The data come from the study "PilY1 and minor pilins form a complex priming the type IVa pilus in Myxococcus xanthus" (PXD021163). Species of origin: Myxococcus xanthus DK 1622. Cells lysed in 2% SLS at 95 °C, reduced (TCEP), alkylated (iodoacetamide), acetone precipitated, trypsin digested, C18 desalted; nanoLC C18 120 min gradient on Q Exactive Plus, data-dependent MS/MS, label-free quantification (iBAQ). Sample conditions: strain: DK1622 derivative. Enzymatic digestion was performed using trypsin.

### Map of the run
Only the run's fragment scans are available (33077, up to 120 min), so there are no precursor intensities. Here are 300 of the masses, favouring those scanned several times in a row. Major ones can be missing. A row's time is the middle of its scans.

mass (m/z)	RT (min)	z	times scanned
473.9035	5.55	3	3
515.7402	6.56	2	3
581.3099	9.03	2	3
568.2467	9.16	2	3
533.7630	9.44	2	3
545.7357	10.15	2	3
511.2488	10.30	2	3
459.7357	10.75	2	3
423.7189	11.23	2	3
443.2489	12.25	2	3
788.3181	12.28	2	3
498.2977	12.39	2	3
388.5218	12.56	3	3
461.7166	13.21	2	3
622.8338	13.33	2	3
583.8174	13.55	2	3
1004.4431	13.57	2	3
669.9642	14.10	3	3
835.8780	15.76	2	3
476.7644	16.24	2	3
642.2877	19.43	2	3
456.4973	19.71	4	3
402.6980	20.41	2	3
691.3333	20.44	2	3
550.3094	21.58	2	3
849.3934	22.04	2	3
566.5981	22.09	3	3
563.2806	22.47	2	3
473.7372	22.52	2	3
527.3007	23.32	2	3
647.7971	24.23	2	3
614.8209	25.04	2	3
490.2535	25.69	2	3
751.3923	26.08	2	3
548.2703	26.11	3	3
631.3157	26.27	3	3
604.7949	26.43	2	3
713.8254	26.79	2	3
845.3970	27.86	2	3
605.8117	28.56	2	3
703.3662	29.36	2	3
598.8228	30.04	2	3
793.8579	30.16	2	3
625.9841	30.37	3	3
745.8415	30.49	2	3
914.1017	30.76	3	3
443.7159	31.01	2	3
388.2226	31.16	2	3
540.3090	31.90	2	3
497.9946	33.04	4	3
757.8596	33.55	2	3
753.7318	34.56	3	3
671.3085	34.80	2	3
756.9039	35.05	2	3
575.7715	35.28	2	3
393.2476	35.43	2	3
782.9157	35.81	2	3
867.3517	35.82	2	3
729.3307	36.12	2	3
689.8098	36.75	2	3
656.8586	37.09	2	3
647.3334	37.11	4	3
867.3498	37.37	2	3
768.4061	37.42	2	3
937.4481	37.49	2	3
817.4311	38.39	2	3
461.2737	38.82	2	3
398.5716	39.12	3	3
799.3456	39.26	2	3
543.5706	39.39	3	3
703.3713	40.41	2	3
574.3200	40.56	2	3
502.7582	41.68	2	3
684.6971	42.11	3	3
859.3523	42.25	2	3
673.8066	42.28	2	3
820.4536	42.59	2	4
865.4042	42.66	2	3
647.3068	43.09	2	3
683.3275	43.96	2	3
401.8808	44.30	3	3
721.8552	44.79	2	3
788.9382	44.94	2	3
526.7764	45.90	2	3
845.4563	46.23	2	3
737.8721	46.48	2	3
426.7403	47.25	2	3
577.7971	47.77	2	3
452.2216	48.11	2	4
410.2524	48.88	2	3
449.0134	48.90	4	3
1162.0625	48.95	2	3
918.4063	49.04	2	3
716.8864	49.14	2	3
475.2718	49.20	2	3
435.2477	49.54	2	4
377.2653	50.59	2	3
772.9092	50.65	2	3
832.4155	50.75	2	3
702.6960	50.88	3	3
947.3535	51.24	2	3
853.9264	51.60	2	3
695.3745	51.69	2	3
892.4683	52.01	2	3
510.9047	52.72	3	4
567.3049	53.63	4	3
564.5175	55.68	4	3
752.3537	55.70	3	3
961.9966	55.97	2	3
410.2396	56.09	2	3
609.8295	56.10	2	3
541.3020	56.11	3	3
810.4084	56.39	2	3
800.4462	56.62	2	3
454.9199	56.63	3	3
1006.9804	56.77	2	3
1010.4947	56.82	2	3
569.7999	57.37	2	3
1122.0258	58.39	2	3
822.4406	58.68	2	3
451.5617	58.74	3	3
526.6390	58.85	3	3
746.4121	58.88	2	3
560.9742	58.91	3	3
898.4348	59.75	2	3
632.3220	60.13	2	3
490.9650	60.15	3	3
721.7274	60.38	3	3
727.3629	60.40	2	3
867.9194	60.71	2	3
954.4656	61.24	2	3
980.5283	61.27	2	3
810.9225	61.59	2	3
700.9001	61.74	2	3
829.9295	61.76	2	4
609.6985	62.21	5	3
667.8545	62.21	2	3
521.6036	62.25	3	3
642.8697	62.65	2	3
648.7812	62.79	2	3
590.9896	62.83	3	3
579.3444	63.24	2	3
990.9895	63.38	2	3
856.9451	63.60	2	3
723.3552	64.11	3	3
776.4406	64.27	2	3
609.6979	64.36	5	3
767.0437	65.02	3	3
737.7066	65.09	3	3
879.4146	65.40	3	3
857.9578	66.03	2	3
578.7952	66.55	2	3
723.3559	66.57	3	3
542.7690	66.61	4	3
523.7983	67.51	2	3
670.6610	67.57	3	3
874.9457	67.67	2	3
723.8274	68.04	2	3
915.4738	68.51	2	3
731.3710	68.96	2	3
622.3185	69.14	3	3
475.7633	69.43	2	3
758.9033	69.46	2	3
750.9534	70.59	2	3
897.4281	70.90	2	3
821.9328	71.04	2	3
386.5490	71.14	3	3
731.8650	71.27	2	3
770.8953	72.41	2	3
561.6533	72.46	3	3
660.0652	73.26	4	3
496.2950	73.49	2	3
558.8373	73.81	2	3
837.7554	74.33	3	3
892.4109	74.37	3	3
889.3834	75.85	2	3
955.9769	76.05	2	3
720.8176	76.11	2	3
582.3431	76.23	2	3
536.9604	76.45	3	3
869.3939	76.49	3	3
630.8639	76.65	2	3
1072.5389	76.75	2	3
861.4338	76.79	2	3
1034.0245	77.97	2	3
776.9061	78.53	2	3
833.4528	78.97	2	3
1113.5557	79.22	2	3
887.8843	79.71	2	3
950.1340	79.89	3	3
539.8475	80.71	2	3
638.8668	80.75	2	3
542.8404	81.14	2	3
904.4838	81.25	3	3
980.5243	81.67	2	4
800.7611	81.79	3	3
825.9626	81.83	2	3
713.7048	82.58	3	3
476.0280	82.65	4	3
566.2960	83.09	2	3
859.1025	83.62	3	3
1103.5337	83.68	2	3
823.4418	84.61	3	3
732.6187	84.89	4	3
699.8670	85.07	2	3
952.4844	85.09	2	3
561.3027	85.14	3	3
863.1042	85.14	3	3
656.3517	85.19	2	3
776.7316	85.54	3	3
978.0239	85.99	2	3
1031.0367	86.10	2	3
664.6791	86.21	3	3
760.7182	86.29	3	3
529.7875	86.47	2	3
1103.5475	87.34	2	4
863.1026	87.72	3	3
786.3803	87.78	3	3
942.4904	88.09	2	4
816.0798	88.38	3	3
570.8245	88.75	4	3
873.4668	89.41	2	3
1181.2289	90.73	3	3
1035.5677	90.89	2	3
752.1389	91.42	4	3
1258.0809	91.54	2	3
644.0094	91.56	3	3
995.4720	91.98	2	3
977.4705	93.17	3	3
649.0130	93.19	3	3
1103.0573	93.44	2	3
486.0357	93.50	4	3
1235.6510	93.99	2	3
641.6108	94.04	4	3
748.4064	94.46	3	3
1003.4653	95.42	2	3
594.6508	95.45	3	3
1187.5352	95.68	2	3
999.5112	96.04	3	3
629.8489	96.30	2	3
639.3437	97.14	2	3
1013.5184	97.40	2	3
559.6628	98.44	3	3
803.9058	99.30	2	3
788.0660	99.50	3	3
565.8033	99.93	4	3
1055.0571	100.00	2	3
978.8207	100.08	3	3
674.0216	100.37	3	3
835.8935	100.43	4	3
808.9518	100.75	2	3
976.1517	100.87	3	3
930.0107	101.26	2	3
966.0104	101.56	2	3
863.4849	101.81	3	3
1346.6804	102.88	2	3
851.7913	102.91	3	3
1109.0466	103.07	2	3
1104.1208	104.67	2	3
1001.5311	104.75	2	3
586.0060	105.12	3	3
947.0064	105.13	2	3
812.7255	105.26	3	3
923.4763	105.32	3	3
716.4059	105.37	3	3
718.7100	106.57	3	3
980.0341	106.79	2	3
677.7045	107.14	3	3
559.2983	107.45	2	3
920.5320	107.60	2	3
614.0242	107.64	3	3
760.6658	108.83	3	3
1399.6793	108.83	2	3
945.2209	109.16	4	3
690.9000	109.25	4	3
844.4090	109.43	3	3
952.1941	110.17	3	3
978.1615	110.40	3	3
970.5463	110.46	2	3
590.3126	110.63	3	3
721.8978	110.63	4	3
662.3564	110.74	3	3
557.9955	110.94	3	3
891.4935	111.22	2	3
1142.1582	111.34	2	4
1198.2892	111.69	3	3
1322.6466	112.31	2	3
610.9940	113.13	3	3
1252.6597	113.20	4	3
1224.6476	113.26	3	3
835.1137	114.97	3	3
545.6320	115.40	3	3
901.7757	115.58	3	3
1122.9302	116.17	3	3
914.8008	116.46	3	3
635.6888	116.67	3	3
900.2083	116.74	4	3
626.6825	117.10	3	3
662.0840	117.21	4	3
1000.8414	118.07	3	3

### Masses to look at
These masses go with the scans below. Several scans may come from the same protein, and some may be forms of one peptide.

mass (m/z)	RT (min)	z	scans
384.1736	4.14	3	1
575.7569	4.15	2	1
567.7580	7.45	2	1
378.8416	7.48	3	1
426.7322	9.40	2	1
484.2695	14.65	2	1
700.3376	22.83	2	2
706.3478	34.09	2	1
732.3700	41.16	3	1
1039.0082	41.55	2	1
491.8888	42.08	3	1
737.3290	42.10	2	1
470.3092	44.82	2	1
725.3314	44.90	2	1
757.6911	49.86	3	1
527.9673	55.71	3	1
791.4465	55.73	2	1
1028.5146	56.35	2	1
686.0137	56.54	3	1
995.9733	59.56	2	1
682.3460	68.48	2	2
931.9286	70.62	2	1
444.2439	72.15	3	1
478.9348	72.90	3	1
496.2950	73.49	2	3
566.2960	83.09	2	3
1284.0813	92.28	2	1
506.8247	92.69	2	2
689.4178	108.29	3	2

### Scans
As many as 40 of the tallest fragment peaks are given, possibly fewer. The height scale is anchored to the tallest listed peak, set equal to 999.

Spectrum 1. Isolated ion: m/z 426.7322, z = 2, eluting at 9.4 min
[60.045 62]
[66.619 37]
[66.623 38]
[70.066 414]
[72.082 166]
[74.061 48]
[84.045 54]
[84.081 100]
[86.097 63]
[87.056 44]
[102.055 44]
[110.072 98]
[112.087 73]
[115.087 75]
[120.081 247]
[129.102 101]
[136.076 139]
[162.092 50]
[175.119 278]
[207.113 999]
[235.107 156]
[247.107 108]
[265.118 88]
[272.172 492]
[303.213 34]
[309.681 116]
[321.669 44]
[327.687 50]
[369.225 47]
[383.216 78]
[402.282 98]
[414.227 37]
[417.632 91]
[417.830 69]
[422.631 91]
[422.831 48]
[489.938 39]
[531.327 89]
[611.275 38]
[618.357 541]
Matches:
1) SFSEVKR (very high, 99%)
Identified fragments:
60.045 a1
72.082 imm. V
84.045 imm. E-18
84.081 imm. K-17
102.055 imm. E
112.087 imm. R-17
120.081 imm. F
175.119 y1
207.113 a2
235.107 b2
303.213 y2
309.681 y5^2
383.216 y6^2
402.282 y3
531.327 y4
618.357 y5

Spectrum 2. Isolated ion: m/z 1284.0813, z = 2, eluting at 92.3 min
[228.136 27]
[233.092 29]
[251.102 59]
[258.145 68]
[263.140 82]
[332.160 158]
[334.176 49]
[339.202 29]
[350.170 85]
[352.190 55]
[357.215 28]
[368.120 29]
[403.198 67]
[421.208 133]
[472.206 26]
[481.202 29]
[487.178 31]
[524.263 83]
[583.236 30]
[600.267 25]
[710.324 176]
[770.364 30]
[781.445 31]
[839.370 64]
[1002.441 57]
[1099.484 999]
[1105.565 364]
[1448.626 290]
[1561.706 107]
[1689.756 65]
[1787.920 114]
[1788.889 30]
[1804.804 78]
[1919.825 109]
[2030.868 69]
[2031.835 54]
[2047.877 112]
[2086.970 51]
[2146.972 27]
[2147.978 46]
Matches:
1) YSVAVQDDQLYWPYEGEYWR (very high, 99%)
Identified fragments:
228.136 internal VQ
233.092 b2-18
251.102 b2
258.145 internal SVA
332.160 b3-18
350.170 b3
357.215 internal SVAV
403.198 b4-18
421.208 b4
472.206 internal DDQL
487.178 internal QDDQ
524.263 y3
710.324 y5
839.370 y6
1002.441 y7
1099.484 y8
1448.626 y10
1561.706 y11
1689.756 y12
1804.804 y13
1919.825 y14
2030.868 y15-17
2047.877 y15
2146.972 y16
2147.978 y16 iso1

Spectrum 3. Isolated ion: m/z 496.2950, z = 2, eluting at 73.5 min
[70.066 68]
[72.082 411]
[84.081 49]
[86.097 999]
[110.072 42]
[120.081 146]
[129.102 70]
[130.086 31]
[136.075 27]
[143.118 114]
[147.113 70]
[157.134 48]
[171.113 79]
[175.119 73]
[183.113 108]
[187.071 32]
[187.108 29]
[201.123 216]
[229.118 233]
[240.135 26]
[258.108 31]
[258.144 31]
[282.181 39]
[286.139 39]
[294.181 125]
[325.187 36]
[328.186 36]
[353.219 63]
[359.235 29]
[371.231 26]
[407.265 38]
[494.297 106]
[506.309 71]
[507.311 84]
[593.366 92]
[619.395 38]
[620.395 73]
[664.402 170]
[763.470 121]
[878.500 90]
Matches:
1) LDVAVSLFK (very high, 99%)
Identified fragments:
72.082 imm. V
84.081 imm. K-17
86.097 imm. L/I
120.081 imm. F
129.102 y1-18
130.086 y1-17
143.118 internal VA-28
147.113 y1
171.113 internal VA
187.108 internal VS
201.123 a2
229.118 b2
240.135 internal AVS-18
258.144 internal AVS
286.139 internal DVA
294.181 y2
328.186 b3
371.231 internal AVSL
407.265 y3
494.297 y4
593.366 y5
664.402 y6
763.470 y7
878.500 y8

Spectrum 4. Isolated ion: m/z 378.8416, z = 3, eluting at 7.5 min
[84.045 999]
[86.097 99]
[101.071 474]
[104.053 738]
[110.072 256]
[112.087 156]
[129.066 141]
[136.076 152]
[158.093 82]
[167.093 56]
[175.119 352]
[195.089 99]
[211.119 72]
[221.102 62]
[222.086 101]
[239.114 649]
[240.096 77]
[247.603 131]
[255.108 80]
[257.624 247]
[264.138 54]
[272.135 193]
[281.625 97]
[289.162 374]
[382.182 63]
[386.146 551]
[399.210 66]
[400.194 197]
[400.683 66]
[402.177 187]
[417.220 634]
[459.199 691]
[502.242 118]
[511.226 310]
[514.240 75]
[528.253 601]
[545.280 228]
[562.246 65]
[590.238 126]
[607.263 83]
Matches:
1) THYGMQQNR (very high, 99%)
Identified fragments:
84.045 imm. Q-17
101.071 imm. Q
104.053 imm. M
110.072 imm. H
112.087 imm. R-17
136.076 imm. Y
158.093 y1-17
175.119 y1
211.119 a2
221.102 b2-18
239.114 b2
272.135 y2-17
289.162 y2
399.210 y3-18
400.194 y3-17
402.177 b3
417.220 y3
459.199 b4
528.253 y4-17
545.280 y4
562.246 a5
590.238 b5

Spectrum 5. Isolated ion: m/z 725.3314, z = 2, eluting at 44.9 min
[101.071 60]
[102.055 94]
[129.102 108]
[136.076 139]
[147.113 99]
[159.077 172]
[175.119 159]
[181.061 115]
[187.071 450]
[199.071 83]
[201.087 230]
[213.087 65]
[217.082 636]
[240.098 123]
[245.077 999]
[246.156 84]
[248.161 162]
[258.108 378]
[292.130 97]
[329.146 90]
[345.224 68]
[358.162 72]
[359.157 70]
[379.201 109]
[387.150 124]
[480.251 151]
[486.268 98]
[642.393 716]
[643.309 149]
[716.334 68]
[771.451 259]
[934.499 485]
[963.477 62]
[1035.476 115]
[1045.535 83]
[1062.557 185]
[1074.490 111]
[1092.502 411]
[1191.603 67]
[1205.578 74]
Matches:
1) DELGTYQYTMTK (very high, 99%)
Identified fragments:
101.071 imm. Q
102.055 imm. E
129.102 y1-18
136.076 imm. Y
147.113 y1
159.077 internal GT
217.082 a2
245.077 b2
248.161 y2
292.130 internal YQ
358.162 b3
379.201 y3
480.251 y4
643.309 y5
716.334 precursor-18^2
1035.476 y8
1074.490 y9-18
1092.502 y9
1205.578 y10
Probable second peptide in the scan: DAAEQYEPSLVAR, 2+, precursor 724.85. Ions: y1 175.119, b2 187.071, y2 246.156, b3 258.108, y3 345.224, b4 387.150, y6 642.393, y8 934.499, y9 1062.557, y10 1191.603

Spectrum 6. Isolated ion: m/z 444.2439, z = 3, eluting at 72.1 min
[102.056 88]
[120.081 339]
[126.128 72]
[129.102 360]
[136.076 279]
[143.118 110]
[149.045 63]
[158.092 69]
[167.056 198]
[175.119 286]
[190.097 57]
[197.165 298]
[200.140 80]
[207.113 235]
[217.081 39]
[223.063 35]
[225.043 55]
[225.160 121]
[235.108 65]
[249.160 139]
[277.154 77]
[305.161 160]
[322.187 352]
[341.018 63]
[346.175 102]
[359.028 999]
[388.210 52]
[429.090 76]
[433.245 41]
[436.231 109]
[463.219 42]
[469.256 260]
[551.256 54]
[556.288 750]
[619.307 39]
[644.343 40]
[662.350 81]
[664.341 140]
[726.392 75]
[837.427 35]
Matches:
1) AKYLEGLSFFR (very high, 98%)
Identified fragments:
102.056 imm. E
120.081 imm. F
136.076 imm. Y
158.092 y1-17
175.119 y1
200.140 b2
207.113 internal SF-28
235.108 internal SF
249.160 internal YL-28
277.154 internal YL
305.161 y2-17
322.187 y2
346.175 b3-17
463.219 internal YLEG
469.256 y3
556.288 y4
644.343 b6-18
662.350 b6
726.392 y6
837.427 y7-18

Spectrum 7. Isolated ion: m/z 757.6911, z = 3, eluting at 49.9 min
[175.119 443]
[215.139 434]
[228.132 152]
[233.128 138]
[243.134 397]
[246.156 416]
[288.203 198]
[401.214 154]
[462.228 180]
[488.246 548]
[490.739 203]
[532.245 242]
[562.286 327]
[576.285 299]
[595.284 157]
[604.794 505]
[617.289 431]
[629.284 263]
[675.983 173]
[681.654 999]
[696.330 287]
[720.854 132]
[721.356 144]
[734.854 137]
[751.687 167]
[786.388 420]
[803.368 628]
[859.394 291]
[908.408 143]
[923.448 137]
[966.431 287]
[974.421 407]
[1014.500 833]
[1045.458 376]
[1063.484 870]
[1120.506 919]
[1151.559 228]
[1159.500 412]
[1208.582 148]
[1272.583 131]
Matches:
1) LDARPQAFDHGPYWESPER (very high, 99%)
Identified fragments:
175.119 y1
401.214 y3
488.246 y4
532.245 y8^2
576.285 b10^2
604.794 b11^2
617.289 y5
629.284 y10^2
681.654 y17^3
734.854 b13^2
751.687 precursor-18^3
803.368 y6
908.408 y15^2
966.431 y7
1014.500 b9
1063.484 y8
1120.506 y9
1151.559 b10
1208.582 b11

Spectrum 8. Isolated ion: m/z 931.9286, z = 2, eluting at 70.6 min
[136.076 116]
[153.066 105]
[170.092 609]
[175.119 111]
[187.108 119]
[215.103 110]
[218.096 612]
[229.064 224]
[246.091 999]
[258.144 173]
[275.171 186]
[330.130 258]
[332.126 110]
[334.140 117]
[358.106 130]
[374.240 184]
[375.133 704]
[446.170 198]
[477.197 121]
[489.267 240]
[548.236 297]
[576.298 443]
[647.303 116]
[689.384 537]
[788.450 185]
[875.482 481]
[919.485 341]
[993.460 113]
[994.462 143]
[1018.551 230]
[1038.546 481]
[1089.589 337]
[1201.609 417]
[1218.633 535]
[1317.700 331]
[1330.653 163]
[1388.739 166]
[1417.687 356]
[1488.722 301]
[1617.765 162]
Matches:
1) NMEASEYYSVLSDVQK (very high, 99%)
Identified fragments:
136.076 imm. Y
187.108 internal SV
215.103 internal DV
218.096 a2
229.064 b2-17
246.091 b2
258.144 y2-17
275.171 y2
332.126 internal MEA
358.106 b3-17
374.240 y3
375.133 b3
446.170 b4
489.267 y4
576.298 y5
689.384 y6
788.450 y7
875.482 y8
1038.546 y9
1201.609 y10
1330.653 y11
1417.687 y12
1488.722 y13
1617.765 y14

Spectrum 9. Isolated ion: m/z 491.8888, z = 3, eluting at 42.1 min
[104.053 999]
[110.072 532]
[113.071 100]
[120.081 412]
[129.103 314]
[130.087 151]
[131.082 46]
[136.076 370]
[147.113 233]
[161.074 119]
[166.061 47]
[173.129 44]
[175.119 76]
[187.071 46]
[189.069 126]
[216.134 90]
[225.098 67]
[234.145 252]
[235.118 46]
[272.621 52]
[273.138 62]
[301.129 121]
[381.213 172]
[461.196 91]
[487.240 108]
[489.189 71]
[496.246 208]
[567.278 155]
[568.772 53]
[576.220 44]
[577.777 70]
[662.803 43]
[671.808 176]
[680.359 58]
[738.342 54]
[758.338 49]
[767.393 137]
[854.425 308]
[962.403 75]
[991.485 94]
Matches:
1) MGMYHSSLGEFSK (very high, 99%)
Identified fragments:
104.053 imm. M
110.072 imm. H
120.081 imm. F
129.103 y1-18
130.087 y1-17
136.076 imm. Y
147.113 y1
161.074 a2
187.071 internal GE
189.069 b2
216.134 y2-18
225.098 internal HS
234.145 y2
301.129 internal YH
381.213 y3
487.240 y9-18^2
489.189 internal GMYH
496.246 y9^2
567.278 y5
568.772 y10-18^2
577.777 y10^2
662.803 y12-18^2
671.808 y12^2
680.359 y6
767.393 y7
854.425 y8
991.485 y9

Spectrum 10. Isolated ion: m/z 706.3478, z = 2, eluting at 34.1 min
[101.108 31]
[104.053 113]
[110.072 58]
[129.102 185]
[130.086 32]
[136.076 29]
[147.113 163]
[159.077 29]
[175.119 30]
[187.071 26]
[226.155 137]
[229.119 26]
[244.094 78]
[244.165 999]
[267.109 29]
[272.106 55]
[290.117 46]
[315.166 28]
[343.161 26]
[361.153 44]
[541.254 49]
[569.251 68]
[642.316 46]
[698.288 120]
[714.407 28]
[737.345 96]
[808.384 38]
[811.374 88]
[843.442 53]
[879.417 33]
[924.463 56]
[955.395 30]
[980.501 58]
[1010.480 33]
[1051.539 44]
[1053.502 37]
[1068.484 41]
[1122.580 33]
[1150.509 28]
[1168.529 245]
Matches:
1) ASMAAHELLEDPK (very high, 99%)
Identified fragments:
101.108 imm. K
104.053 imm. M
110.072 imm. H
129.102 y1-18
130.086 y1-17
147.113 y1
159.077 b2
226.155 y2-18
244.165 y2
267.109 internal HE
272.106 b3-18
290.117 b3
361.153 b4
541.254 a6
569.251 b6
698.288 b7
714.407 y6
811.374 b8
843.442 y7
924.463 b9
980.501 y8
1051.539 y9
1053.502 b10
1122.580 y10
1150.509 b11-18
1168.529 b11

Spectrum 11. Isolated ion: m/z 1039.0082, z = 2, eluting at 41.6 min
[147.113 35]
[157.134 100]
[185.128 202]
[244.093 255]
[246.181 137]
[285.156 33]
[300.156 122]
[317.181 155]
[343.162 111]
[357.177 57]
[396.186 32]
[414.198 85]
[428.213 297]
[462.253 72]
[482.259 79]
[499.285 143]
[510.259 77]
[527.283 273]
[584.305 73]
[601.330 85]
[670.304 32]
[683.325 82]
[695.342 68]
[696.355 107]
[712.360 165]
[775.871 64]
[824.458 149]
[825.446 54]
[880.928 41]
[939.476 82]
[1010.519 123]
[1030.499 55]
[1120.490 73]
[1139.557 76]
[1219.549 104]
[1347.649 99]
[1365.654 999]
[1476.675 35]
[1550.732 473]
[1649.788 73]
Matches:
1) ALDQVGQPEEADKSFSEVK (very high, 99%)
Identified fragments:
147.113 y1
157.134 a2
185.128 b2
244.093 internal DQ
246.181 y2
285.156 internal QVG
300.156 b3
343.162 internal DQV
357.177 internal LDQ
428.213 b4
462.253 y4
499.285 a5
510.259 b5-17
527.283 b5
584.305 b6
670.304 internal PEEADK
683.325 y12^2
695.342 b7-17
696.355 y6
712.360 b7
775.871 y14^2
824.458 y7
880.928 y16-17^2
939.476 y8
1010.519 y9
1030.499 precursor-17^2
1139.557 y10
1347.649 y12-18
1365.654 y12
1476.675 y13-17
1550.732 y14
1649.788 y15

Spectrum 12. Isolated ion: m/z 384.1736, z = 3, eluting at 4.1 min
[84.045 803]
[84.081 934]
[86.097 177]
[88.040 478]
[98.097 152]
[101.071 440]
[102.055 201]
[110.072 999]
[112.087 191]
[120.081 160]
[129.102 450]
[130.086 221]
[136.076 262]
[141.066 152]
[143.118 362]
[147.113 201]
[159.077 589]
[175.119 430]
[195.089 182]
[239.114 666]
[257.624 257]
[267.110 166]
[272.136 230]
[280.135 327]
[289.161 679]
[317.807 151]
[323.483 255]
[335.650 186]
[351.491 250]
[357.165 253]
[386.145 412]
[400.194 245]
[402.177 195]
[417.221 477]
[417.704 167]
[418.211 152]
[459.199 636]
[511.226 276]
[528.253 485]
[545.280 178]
Against scan 4, the neutral mass is about 16.00 Da heavier. Shared peaks include scan 4's b2, b3, b4, y1, y2, y3 and y4.
Matches:
1) THYGM[Oxidation]QQNR (very high, 99%)
Identified fragments:
84.045 imm. Q-17
101.071 imm. Q
110.072 imm. H
112.087 imm. R-17
136.076 imm. Y
175.119 y1
239.114 b2
272.136 y2-17
289.161 y2
400.194 y3-17
402.177 b3
417.221 y3
459.199 b4
528.253 y4-17
545.280 y4

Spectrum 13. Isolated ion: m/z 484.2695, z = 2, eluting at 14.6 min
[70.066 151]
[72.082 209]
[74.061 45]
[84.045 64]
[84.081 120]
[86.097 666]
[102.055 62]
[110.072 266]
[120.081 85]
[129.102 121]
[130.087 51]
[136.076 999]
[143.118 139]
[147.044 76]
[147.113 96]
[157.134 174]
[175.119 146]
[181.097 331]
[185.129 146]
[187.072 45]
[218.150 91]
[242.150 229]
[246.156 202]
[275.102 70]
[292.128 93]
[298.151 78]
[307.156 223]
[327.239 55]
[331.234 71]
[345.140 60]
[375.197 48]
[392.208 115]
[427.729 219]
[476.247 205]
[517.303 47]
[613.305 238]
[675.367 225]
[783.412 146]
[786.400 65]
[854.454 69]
Matches:
1) LAGLHTEAR (very high, 99%)
Identified fragments:
74.061 imm. T
84.045 imm. E-18
86.097 imm. L/I
102.055 imm. E
110.072 imm. H
157.134 a2
175.119 y1
185.129 b2
242.150 b3
246.156 y2
298.151 y5-18^2
307.156 y5^2
375.197 y3
392.208 y7^2
427.729 y8^2
476.247 y4
613.305 y5
783.412 y7
854.454 y8

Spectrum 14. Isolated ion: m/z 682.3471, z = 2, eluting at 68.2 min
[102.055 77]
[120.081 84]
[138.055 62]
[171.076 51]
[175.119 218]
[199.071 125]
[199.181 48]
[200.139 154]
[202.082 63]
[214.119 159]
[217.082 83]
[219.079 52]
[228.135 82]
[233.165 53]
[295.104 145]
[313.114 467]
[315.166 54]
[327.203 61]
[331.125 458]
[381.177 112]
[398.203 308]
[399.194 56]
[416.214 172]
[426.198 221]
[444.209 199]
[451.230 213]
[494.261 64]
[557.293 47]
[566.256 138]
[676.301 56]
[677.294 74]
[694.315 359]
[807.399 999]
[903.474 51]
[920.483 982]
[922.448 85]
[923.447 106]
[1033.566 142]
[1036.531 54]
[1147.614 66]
Matches:
1) ESNIILQDFER (very high, 99%)
Identified fragments:
102.055 a1
120.081 imm. F
175.119 y1
199.071 b2-18
200.139 internal NI-28
202.082 internal SN
217.082 b2
228.135 internal NI
313.114 b3-18
315.166 internal SNI
331.125 b3
416.214 a4
426.198 b4-18
444.209 b4
451.230 y3
557.293 b5
566.256 y4
676.301 y5-18
677.294 y5-17
694.315 y5
807.399 y6
920.483 y7
1033.566 y8
1147.614 y9

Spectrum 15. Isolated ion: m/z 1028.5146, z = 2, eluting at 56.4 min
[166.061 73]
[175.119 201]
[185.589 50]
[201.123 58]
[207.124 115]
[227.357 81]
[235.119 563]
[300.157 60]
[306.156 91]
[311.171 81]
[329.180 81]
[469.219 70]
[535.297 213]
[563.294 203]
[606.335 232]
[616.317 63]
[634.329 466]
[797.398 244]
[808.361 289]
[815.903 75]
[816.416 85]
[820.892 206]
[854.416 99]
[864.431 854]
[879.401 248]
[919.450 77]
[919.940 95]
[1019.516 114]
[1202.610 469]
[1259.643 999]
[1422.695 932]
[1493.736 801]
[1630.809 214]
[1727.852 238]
Matches:
1) LSQPHAYGPLLAGC[Carbamidomethyl]SLSER (very high, 99%)
Identified fragments:
175.119 y1
201.123 b2
207.124 internal PH-28
235.119 internal PH
306.156 internal PHA
311.171 b3-18
329.180 b3
469.219 internal PHAY
535.297 a5
563.294 b5
606.335 a6
616.317 b6-18
634.329 b6
797.398 b7
808.361 y7
815.903 y15^2
854.416 b8
864.431 y16^2
879.401 y8
919.450 y17-18^2
919.940 y17-17^2
1019.516 precursor-18^2
1202.610 y11
1259.643 y12
1422.695 y13
1493.736 y14
1630.809 y15
1727.852 y16

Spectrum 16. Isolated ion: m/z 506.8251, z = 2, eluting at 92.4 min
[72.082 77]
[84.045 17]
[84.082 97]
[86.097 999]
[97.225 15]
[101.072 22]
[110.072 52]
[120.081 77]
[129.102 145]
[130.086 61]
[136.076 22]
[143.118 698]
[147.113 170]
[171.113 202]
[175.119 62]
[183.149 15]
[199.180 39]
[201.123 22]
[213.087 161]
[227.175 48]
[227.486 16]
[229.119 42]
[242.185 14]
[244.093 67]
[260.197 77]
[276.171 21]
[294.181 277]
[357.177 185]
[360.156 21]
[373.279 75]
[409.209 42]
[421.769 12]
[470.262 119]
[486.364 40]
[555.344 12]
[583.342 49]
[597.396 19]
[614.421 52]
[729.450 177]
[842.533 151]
Matches:
1) GLLDQLLLK (very high, 99%)
Identified fragments:
84.045 imm. Q-17
84.082 imm. K-17
86.097 imm. L/I
101.072 imm. Q
129.102 y1-18
130.086 y1-17
143.118 a2
147.113 y1
171.113 b2
199.180 internal LL-28
201.123 internal LD-28
227.175 internal LL
229.119 internal LD
242.185 y2-18
244.093 internal DQ
260.197 y2
357.177 internal LDQ
373.279 y3
421.769 y7^2
470.262 internal LLDQ
486.364 y4
597.396 y5-17
614.421 y5
729.450 y6
842.533 y7

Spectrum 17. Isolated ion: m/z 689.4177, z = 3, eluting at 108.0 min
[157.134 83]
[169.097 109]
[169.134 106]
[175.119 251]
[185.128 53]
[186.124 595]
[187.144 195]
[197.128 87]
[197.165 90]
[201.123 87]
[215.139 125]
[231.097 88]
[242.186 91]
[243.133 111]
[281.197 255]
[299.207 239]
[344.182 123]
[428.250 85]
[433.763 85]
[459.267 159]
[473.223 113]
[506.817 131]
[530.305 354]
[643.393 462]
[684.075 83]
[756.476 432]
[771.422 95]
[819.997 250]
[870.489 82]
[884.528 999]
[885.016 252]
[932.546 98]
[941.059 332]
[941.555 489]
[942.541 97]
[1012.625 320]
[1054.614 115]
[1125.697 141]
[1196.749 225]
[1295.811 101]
Matches:
1) GKLETELVALKQLLANGLR (very high, 99%)
Identified fragments:
157.134 internal AL-28
169.097 b2-17
175.119 y1
185.128 internal AL
186.124 b2
215.139 internal LE-28
231.097 internal ET
242.186 internal KL
243.133 internal LE
281.197 b3-18
299.207 b3
344.182 internal LET
428.250 b4
459.267 y4
473.223 internal LETE
506.817 y9^2
530.305 y5
643.393 y6
756.476 y7
771.422 b7
819.997 y15^2
870.489 b8
884.528 y8
932.546 y17-17^2
941.059 y17^2
941.555 y17^2 iso1
1012.625 y9
1054.614 b10
1125.697 y10
1196.749 y11
1295.811 y12

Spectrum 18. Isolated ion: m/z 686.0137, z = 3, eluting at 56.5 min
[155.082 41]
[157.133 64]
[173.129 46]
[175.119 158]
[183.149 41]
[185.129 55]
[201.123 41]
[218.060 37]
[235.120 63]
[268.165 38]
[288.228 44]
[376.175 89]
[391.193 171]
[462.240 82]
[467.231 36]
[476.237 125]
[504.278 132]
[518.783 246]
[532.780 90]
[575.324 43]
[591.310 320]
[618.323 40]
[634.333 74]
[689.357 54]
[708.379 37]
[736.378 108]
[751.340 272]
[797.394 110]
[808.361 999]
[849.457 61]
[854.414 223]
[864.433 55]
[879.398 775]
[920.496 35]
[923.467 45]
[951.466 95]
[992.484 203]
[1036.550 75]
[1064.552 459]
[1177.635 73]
The same neutral mass as scan 15, at another charge and at about the same time. Shared peaks include scan 15's b2, b6, b7, b8, y1, y7, y8 and y16^2.
Matches:
1) LSQPHAYGPLLAGC[Carbamidomethyl]SLSER (very high, 99%)
Identified fragments:
155.082 internal GP
157.133 internal LA-28
173.129 a2
175.119 y1
185.129 internal LA
201.123 b2
218.060 internal GC[Carbamidomethyl]
235.120 internal PH
268.165 internal GPL
376.175 y6^2
391.193 y3
467.231 b9-18^2
476.237 b9^2
504.278 y4
532.780 b10^2
591.310 y5
634.333 b6
751.340 y6
797.394 b7
808.361 y7
854.414 b8
864.433 y16^2
879.398 y8
923.467 a9
951.466 b9
992.484 y9
1036.550 a10
1064.552 b10
1177.635 b11

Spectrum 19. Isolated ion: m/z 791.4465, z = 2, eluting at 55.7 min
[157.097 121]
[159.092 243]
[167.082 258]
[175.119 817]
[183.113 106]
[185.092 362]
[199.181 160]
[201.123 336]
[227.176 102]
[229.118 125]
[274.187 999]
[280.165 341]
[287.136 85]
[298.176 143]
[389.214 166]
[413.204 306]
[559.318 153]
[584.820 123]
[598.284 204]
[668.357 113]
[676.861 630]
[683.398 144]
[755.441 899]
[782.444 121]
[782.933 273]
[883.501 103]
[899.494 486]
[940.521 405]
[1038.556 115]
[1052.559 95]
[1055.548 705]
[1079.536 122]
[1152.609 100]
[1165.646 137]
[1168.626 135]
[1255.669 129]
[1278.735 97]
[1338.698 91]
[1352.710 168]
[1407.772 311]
Matches:
1) ILWNRPNSALLER (very high, 99%)
Identified fragments:
159.092 imm. W
175.119 y1
199.181 a2
227.176 b2
287.136 y2-17
683.398 b5
782.444 precursor-18^2
782.933 precursor-17^2
899.494 y8
1052.559 b9
1152.609 y10-17
1165.646 b10
1278.735 b11
1338.698 y11-17
1407.772 b12
Probable second peptide in the scan: EVPSLDGQPVAVDVR, 2+, precursor 790.92. Ions: b2 229.118, y2 274.187, y3 389.214, b4 413.204, y5 559.318, y7 755.441, y8 883.501, y9 940.521, y10 1055.548, y11 1168.626, y12 1255.669, y13 1352.710

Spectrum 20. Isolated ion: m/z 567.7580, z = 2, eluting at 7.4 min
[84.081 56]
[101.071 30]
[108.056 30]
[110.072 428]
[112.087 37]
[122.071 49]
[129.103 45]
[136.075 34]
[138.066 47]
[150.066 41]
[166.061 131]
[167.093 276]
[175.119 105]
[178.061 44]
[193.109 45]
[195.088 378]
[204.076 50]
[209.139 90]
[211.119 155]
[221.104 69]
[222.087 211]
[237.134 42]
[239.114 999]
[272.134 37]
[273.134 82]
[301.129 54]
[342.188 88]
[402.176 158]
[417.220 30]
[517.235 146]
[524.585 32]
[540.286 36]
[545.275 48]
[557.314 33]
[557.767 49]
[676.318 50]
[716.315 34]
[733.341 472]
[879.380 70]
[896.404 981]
The same neutral mass as scan 4, in a different charge state and at about the same time. Recurring here: scan 4's b2, b3, y1, y3 and y4.
Matches:
1) THYGMQQNR (very high, 99%)
Identified fragments:
101.071 imm. Q
110.072 imm. H
112.087 imm. R-17
136.075 imm. Y
175.119 y1
211.119 a2
221.104 b2-18
239.114 b2
272.134 y2-17
273.134 internal HY-28
301.129 internal HY
402.176 b3
417.220 y3
517.235 y8^2
545.275 y4
676.318 y5
716.315 y6-17
733.341 y6
879.380 y7-17
896.404 y7

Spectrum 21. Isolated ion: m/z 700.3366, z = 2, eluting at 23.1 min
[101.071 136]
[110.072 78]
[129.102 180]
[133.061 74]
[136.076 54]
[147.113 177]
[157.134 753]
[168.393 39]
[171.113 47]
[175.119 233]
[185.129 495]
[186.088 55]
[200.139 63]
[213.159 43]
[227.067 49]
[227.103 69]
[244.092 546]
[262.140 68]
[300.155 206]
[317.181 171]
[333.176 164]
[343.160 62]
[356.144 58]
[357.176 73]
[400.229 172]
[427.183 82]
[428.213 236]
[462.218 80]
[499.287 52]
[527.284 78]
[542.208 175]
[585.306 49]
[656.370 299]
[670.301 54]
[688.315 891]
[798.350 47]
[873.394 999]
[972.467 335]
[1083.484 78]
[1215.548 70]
Relative to scan 11, the neutral mass is about 677.34 Da lighter. Shared peaks include scan 11's b2, b3, b4, b5 and y1. Moved by the same mass: that scan's y8 to 262.140 (y2 here), y9 to 333.176 (y3 here), y10 to 462.218 (y4 here), y12 to 688.315 (y6 here), y14 to 873.394 (y8 here).
Matches:
1) ALDQVGQPEEADK (very high, 99%)
Identified fragments:
101.071 imm. Q
129.102 y1-18
147.113 y1
157.134 a2
185.129 b2
186.088 internal GQ
227.103 internal PE
244.092 internal DQ
262.140 y2
300.155 b3
333.176 y3
343.160 internal DQV
356.144 internal PEE
357.176 internal LDQ
427.183 internal PEEA
428.213 b4
462.218 y4
499.287 a5
527.284 b5
542.208 internal PEEAD
670.301 y6-18
688.315 y6
873.394 y8
972.467 y9
1215.548 y11

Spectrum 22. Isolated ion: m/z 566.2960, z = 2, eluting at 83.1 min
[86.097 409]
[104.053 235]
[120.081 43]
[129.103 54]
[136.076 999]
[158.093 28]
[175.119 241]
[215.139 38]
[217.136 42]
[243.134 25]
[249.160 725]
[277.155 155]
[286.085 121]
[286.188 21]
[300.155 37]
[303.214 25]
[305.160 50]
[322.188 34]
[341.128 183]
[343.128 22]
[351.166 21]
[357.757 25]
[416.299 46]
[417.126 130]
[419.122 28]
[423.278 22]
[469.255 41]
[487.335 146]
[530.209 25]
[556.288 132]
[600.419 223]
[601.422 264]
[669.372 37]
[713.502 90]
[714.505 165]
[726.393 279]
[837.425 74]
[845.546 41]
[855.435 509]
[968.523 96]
Against scan 6, this peptide measures about 199.13 Da lighter. Recurring here: that scan's y1, y2, y3, y4 and y6.
Matches:
1) YLEGLSFFR (very high, 99%)
Identified fragments:
86.097 imm. L/I
120.081 imm. F
136.076 imm. Y
158.093 y1-17
175.119 y1
215.139 internal LE-28
243.134 internal LE
249.160 a2
277.155 b2
300.155 internal LEG
305.160 y2-17
322.188 y2
469.255 y3
556.288 y4
669.372 y5
726.393 y6
837.425 y7-18
855.435 y7
968.523 y8

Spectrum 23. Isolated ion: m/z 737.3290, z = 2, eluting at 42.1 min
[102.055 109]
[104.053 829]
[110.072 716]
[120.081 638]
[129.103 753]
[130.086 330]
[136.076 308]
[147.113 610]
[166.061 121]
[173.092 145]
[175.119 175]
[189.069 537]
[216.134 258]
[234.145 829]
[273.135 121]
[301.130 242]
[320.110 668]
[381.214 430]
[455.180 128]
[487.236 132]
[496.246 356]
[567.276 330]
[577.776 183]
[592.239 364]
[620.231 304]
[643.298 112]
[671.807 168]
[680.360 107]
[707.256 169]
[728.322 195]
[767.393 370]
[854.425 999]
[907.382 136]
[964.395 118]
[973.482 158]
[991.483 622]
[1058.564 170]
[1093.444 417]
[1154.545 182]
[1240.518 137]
The same neutral mass as scan 9, in a different charge state and at about the same time. Recurring here: that scan's y5, y6, y7, y8, y9, y9^2, y10^2 and y12^2.
Matches:
1) MGMYHSSLGEFSK (very high, 99%)
Identified fragments:
102.055 imm. E
104.053 imm. M
110.072 imm. H
120.081 imm. F
129.103 y1-18
130.086 y1-17
136.076 imm. Y
147.113 y1
189.069 b2
216.134 y2-18
234.145 y2
273.135 internal YH-28
301.130 internal YH
320.110 b3
381.214 y3
487.236 y9-18^2
496.246 y9^2
567.276 y5
577.776 y10^2
592.239 a5
620.231 b5
643.298 y11^2
671.807 y12^2
680.360 y6
728.322 precursor-18^2
767.393 y7
854.425 y8
907.382 b8
964.395 b9
973.482 y9-18
991.483 y9
1093.444 b10
1154.545 y10
1240.518 b11

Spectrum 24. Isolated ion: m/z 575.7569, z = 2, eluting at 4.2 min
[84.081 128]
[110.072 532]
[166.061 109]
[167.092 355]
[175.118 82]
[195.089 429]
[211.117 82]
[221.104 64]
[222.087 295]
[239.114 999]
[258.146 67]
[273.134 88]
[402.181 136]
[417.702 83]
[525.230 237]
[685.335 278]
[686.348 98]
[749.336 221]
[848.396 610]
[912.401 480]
The same neutral mass as scan 12, in a different charge state and at about the same time. Shared peaks include that scan's b2, b3 and y1.
Matches:
1) THYGM[Oxidation]QQNR (very high, 99%)
Identified fragments:
110.072 imm. H
175.118 y1
211.117 a2
221.104 b2-18
239.114 b2
402.181 b3
525.230 y8^2
685.335 y6-64
749.336 y6
848.396 y7-64
912.401 y7

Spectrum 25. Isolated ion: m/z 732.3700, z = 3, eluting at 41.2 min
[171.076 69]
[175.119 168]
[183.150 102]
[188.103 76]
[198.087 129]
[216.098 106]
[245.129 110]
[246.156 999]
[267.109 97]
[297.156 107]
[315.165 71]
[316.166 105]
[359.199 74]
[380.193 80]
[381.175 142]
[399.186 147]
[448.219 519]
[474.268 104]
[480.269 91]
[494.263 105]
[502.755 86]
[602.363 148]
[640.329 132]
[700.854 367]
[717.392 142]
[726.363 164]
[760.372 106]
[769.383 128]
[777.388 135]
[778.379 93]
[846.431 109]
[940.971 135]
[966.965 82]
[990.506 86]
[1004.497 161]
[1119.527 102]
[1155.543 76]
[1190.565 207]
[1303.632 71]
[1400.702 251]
Matches:
1) QSVTLEHPIADSAEDKLDAR (very high, 99%)
Identified fragments:
175.119 y1
188.103 a2
198.087 b2-18
216.098 b2
246.156 y2
267.109 internal EH
297.156 b3-18
315.165 b3
359.199 y6^2
380.193 internal LEH
399.186 b4-17
474.268 y4
494.263 b9-18^2
502.755 y9^2
602.363 y5
640.329 b6-18
700.854 y13^2
717.392 y6
726.363 precursor-18^3
760.372 y14-18^2
769.383 y14^2
777.388 b7-18
778.379 b7-17
846.431 y7
940.971 y17^2
966.965 b18-17^2
990.506 y18^2
1004.497 y9
1119.527 y10
1190.565 y11
1400.702 y13

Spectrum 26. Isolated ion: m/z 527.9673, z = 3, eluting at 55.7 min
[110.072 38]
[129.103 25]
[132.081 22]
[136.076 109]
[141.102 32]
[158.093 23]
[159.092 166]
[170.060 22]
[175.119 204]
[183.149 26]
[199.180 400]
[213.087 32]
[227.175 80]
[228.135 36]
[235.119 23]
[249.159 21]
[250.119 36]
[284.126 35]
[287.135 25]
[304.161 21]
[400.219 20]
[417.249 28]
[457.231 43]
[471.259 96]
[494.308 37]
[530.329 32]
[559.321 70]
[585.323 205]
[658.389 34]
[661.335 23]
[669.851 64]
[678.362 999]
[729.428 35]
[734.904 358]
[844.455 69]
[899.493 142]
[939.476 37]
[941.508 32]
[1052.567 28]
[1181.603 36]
The same neutral mass as scan 19, in a different charge state and at about the same time. The peaks in common include that scan's b2, b9, y1 and y8.
Matches:
1) ILWNRPNSALLER (very high, 99%)
Identified fragments:
158.093 y1-17
159.092 imm. W
175.119 y1
199.180 a2
227.175 b2
287.135 y2-17
304.161 y2
400.219 y3-17
417.249 y3
457.231 internal WNR
530.329 y4
585.323 y10^2
669.851 y11-17^2
678.362 y11^2
734.904 y12^2
899.493 y8
1052.567 b9
Probable second peptide in the scan: LPDAVAEALR, 2+, precursor 527.80. Ions: y5 559.321, y6 658.389, y7 729.428, y8 844.455, y9 941.508

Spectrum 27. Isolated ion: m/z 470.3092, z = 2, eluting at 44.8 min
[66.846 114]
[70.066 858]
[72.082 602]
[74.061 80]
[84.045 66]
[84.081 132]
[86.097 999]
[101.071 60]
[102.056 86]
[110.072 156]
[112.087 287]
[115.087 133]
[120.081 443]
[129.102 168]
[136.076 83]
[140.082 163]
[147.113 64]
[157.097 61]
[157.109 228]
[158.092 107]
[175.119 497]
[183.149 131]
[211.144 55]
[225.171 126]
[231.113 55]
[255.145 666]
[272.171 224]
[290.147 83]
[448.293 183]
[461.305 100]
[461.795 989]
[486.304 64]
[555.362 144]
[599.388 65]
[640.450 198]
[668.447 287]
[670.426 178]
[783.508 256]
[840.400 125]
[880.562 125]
Matches:
1) RLALTIPR (very high, 99%)
Identified fragments:
70.066 imm. P
74.061 imm. T
86.097 imm. L/I
112.087 imm. R-17
157.109 y1-18
158.092 y1-17
175.119 y1
183.149 internal IP-28
211.144 internal IP
255.145 y2-17
272.171 y2
461.305 precursor-18^2
461.795 precursor-17^2
486.304 y4
555.362 b5
599.388 y5
640.450 a6
668.447 b6
670.426 y6
783.508 y7

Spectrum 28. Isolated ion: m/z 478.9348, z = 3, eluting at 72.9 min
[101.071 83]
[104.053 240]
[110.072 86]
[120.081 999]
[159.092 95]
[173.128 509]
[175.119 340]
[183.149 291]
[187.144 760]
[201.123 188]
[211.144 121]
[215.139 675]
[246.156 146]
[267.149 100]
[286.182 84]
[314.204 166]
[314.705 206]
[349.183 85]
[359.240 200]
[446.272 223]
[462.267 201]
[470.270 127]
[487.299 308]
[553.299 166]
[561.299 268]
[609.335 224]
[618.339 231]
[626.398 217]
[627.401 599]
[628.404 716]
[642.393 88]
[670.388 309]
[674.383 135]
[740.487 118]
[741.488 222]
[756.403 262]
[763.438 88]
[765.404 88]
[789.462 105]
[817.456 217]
Matches:
1) SLRELAFMQLAR (very high, 99%)
Identified fragments:
101.071 imm. Q
104.053 imm. M
120.081 imm. F
173.128 a2
175.119 y1
201.123 b2
246.156 y2
359.240 y3
470.270 y4-17
487.299 y4
618.339 y5
642.393 a6
670.388 b6
674.383 y11^2
765.404 y6
789.462 a7
817.456 b7
Probable second peptide in the scan: SLFFLSSR, 2+, precursor 478.76. Ions: y3 349.183, y4 462.267, y5 609.335, y6 756.403

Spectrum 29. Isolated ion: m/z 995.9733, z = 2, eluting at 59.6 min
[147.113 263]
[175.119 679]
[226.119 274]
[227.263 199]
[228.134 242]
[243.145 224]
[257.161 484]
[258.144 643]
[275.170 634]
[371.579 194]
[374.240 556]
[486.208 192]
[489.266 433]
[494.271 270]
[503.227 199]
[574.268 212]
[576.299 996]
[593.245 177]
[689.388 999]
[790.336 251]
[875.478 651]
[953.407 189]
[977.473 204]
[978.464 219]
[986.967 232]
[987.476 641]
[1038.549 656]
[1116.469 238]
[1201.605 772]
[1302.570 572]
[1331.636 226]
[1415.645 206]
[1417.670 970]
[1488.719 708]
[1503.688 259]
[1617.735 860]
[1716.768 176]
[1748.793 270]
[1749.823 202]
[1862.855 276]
Relative to scan 8, the neutral mass is about 128.09 Da heavier. Shared peaks include scan 8's y4, y5, y6, y8, y9, y10, y12 and y13. Moved by the same mass: that scan's b3 to 503.227 (b4 here), b4 to 574.268 (b5 here).
Matches:
1) KNMEASEYYSVLSDVQK (very high, 99%)
Identified fragments:
147.113 y1
226.119 b2-17
228.134 internal VQ
243.145 b2
257.161 y2-18
258.144 y2-17
275.170 y2
374.240 y3
486.208 b4-17
489.266 y4
503.227 b4
574.268 b5
576.299 y5
593.245 b10-18^2
689.388 y6
790.336 b7
875.478 y8
953.407 b8
986.967 precursor-18^2
987.476 precursor-17^2
1038.549 y9
1116.469 b9
1201.605 y10
1302.570 b11
1415.645 b12
1417.670 y12
1488.719 y13
1617.735 b14
1716.768 b15
1748.793 y15
1862.855 y16

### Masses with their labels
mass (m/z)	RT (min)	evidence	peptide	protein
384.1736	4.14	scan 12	THYGM[Oxidation]QQNR	Tetratricopeptide repeat protein (Q1D9B3)
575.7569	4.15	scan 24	THYGM[Oxidation]QQNR	Tetratricopeptide repeat protein (Q1D9B3)
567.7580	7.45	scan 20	THYGMQQNR	Tetratricopeptide repeat protein (Q1D9B3)
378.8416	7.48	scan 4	THYGMQQNR	Tetratricopeptide repeat protein (Q1D9B3)
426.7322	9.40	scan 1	SFSEVKR	Tetratricopeptide repeat protein (Q1D9B3)
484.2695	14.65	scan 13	LAGLHTEAR	Tetratricopeptide repeat protein (Q1D9B3)
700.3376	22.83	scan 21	ALDQVGQPEEADK	Tetratricopeptide repeat protein (Q1D9B3)
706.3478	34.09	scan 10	ASMAAHELLEDPK	Tetratricopeptide repeat protein (Q1D9B3)
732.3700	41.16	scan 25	QSVTLEHPIADSAEDKLDAR	Tryptophan halogenase (Q1DCT1)
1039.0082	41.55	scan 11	ALDQVGQPEEADKSFSEVK	Tetratricopeptide repeat protein (Q1D9B3)
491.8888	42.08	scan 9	MGMYHSSLGEFSK	Tetratricopeptide repeat protein (Q1D9B3)
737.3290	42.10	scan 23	MGMYHSSLGEFSK	Tetratricopeptide repeat protein (Q1D9B3)
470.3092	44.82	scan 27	RLALTIPR	Tetratricopeptide repeat protein (Q1D9B3)
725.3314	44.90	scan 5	DELGTYQYTMTK	Tetratricopeptide repeat protein (Q1D9B3)
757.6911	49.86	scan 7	LDARPQAFDHGPYWESPER	Tryptophan halogenase (Q1DCT1)
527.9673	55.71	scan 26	ILWNRPNSALLER	Tryptophan halogenase (Q1DCT1)
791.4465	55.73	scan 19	ILWNRPNSALLER	Tryptophan halogenase (Q1DCT1)
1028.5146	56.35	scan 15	LSQPHAYGPLLAGC[Carbamidomethyl]SLSER	Tryptophan halogenase (Q1DCT1)
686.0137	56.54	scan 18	LSQPHAYGPLLAGC[Carbamidomethyl]SLSER	Tryptophan halogenase (Q1DCT1)
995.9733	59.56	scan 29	KNMEASEYYSVLSDVQK	Tetratricopeptide repeat protein (Q1D9B3)
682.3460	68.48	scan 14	ESNIILQDFER	Tetratricopeptide repeat protein (Q1D9B3)
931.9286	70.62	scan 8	NMEASEYYSVLSDVQK	Tetratricopeptide repeat protein (Q1D9B3)
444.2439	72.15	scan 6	AKYLEGLSFFR	Tetratricopeptide repeat protein (Q1D9B3)
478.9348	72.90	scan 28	SLRELAFMQLAR	Tetratricopeptide repeat protein (Q1D9B3)
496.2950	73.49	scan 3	LDVAVSLFK	Tetratricopeptide repeat protein (Q1D9B3)
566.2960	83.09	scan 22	YLEGLSFFR	Tetratricopeptide repeat protein (Q1D9B3)
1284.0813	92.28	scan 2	YSVAVQDDQLYWPYEGEYWR	Tetratricopeptide repeat protein (Q1D9B3)
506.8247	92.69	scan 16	GLLDQLLLK	Tryptophan halogenase (Q1DCT1)
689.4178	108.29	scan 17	GKLETELVALKQLLANGLR	Tetratricopeptide repeat protein (Q1D9B3)

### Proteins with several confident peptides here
- Scans 1, 2, 3, 4, 5, 6, 8, 9, 10, 11, 12, 13, 14, 17, 20, 21, 22, 23, 24, 27, 28 and 29: 18 peptides of Tetratricopeptide repeat protein (MXAN_2541, Q1D9B3). These scans cover residues 146-154, 161-182, 192-204, 269-295, 303-313, 360-380, 452-462, 477-493, 575-593 and 624-655 of its 673 residues.
- Scans 7, 15, 16, 18, 19, 25 and 26: 5 peptides of Tryptophan halogenase (MXAN_1285, Q1DCT1). These scans cover residues 492-526 and 557-597 of its 604 residues.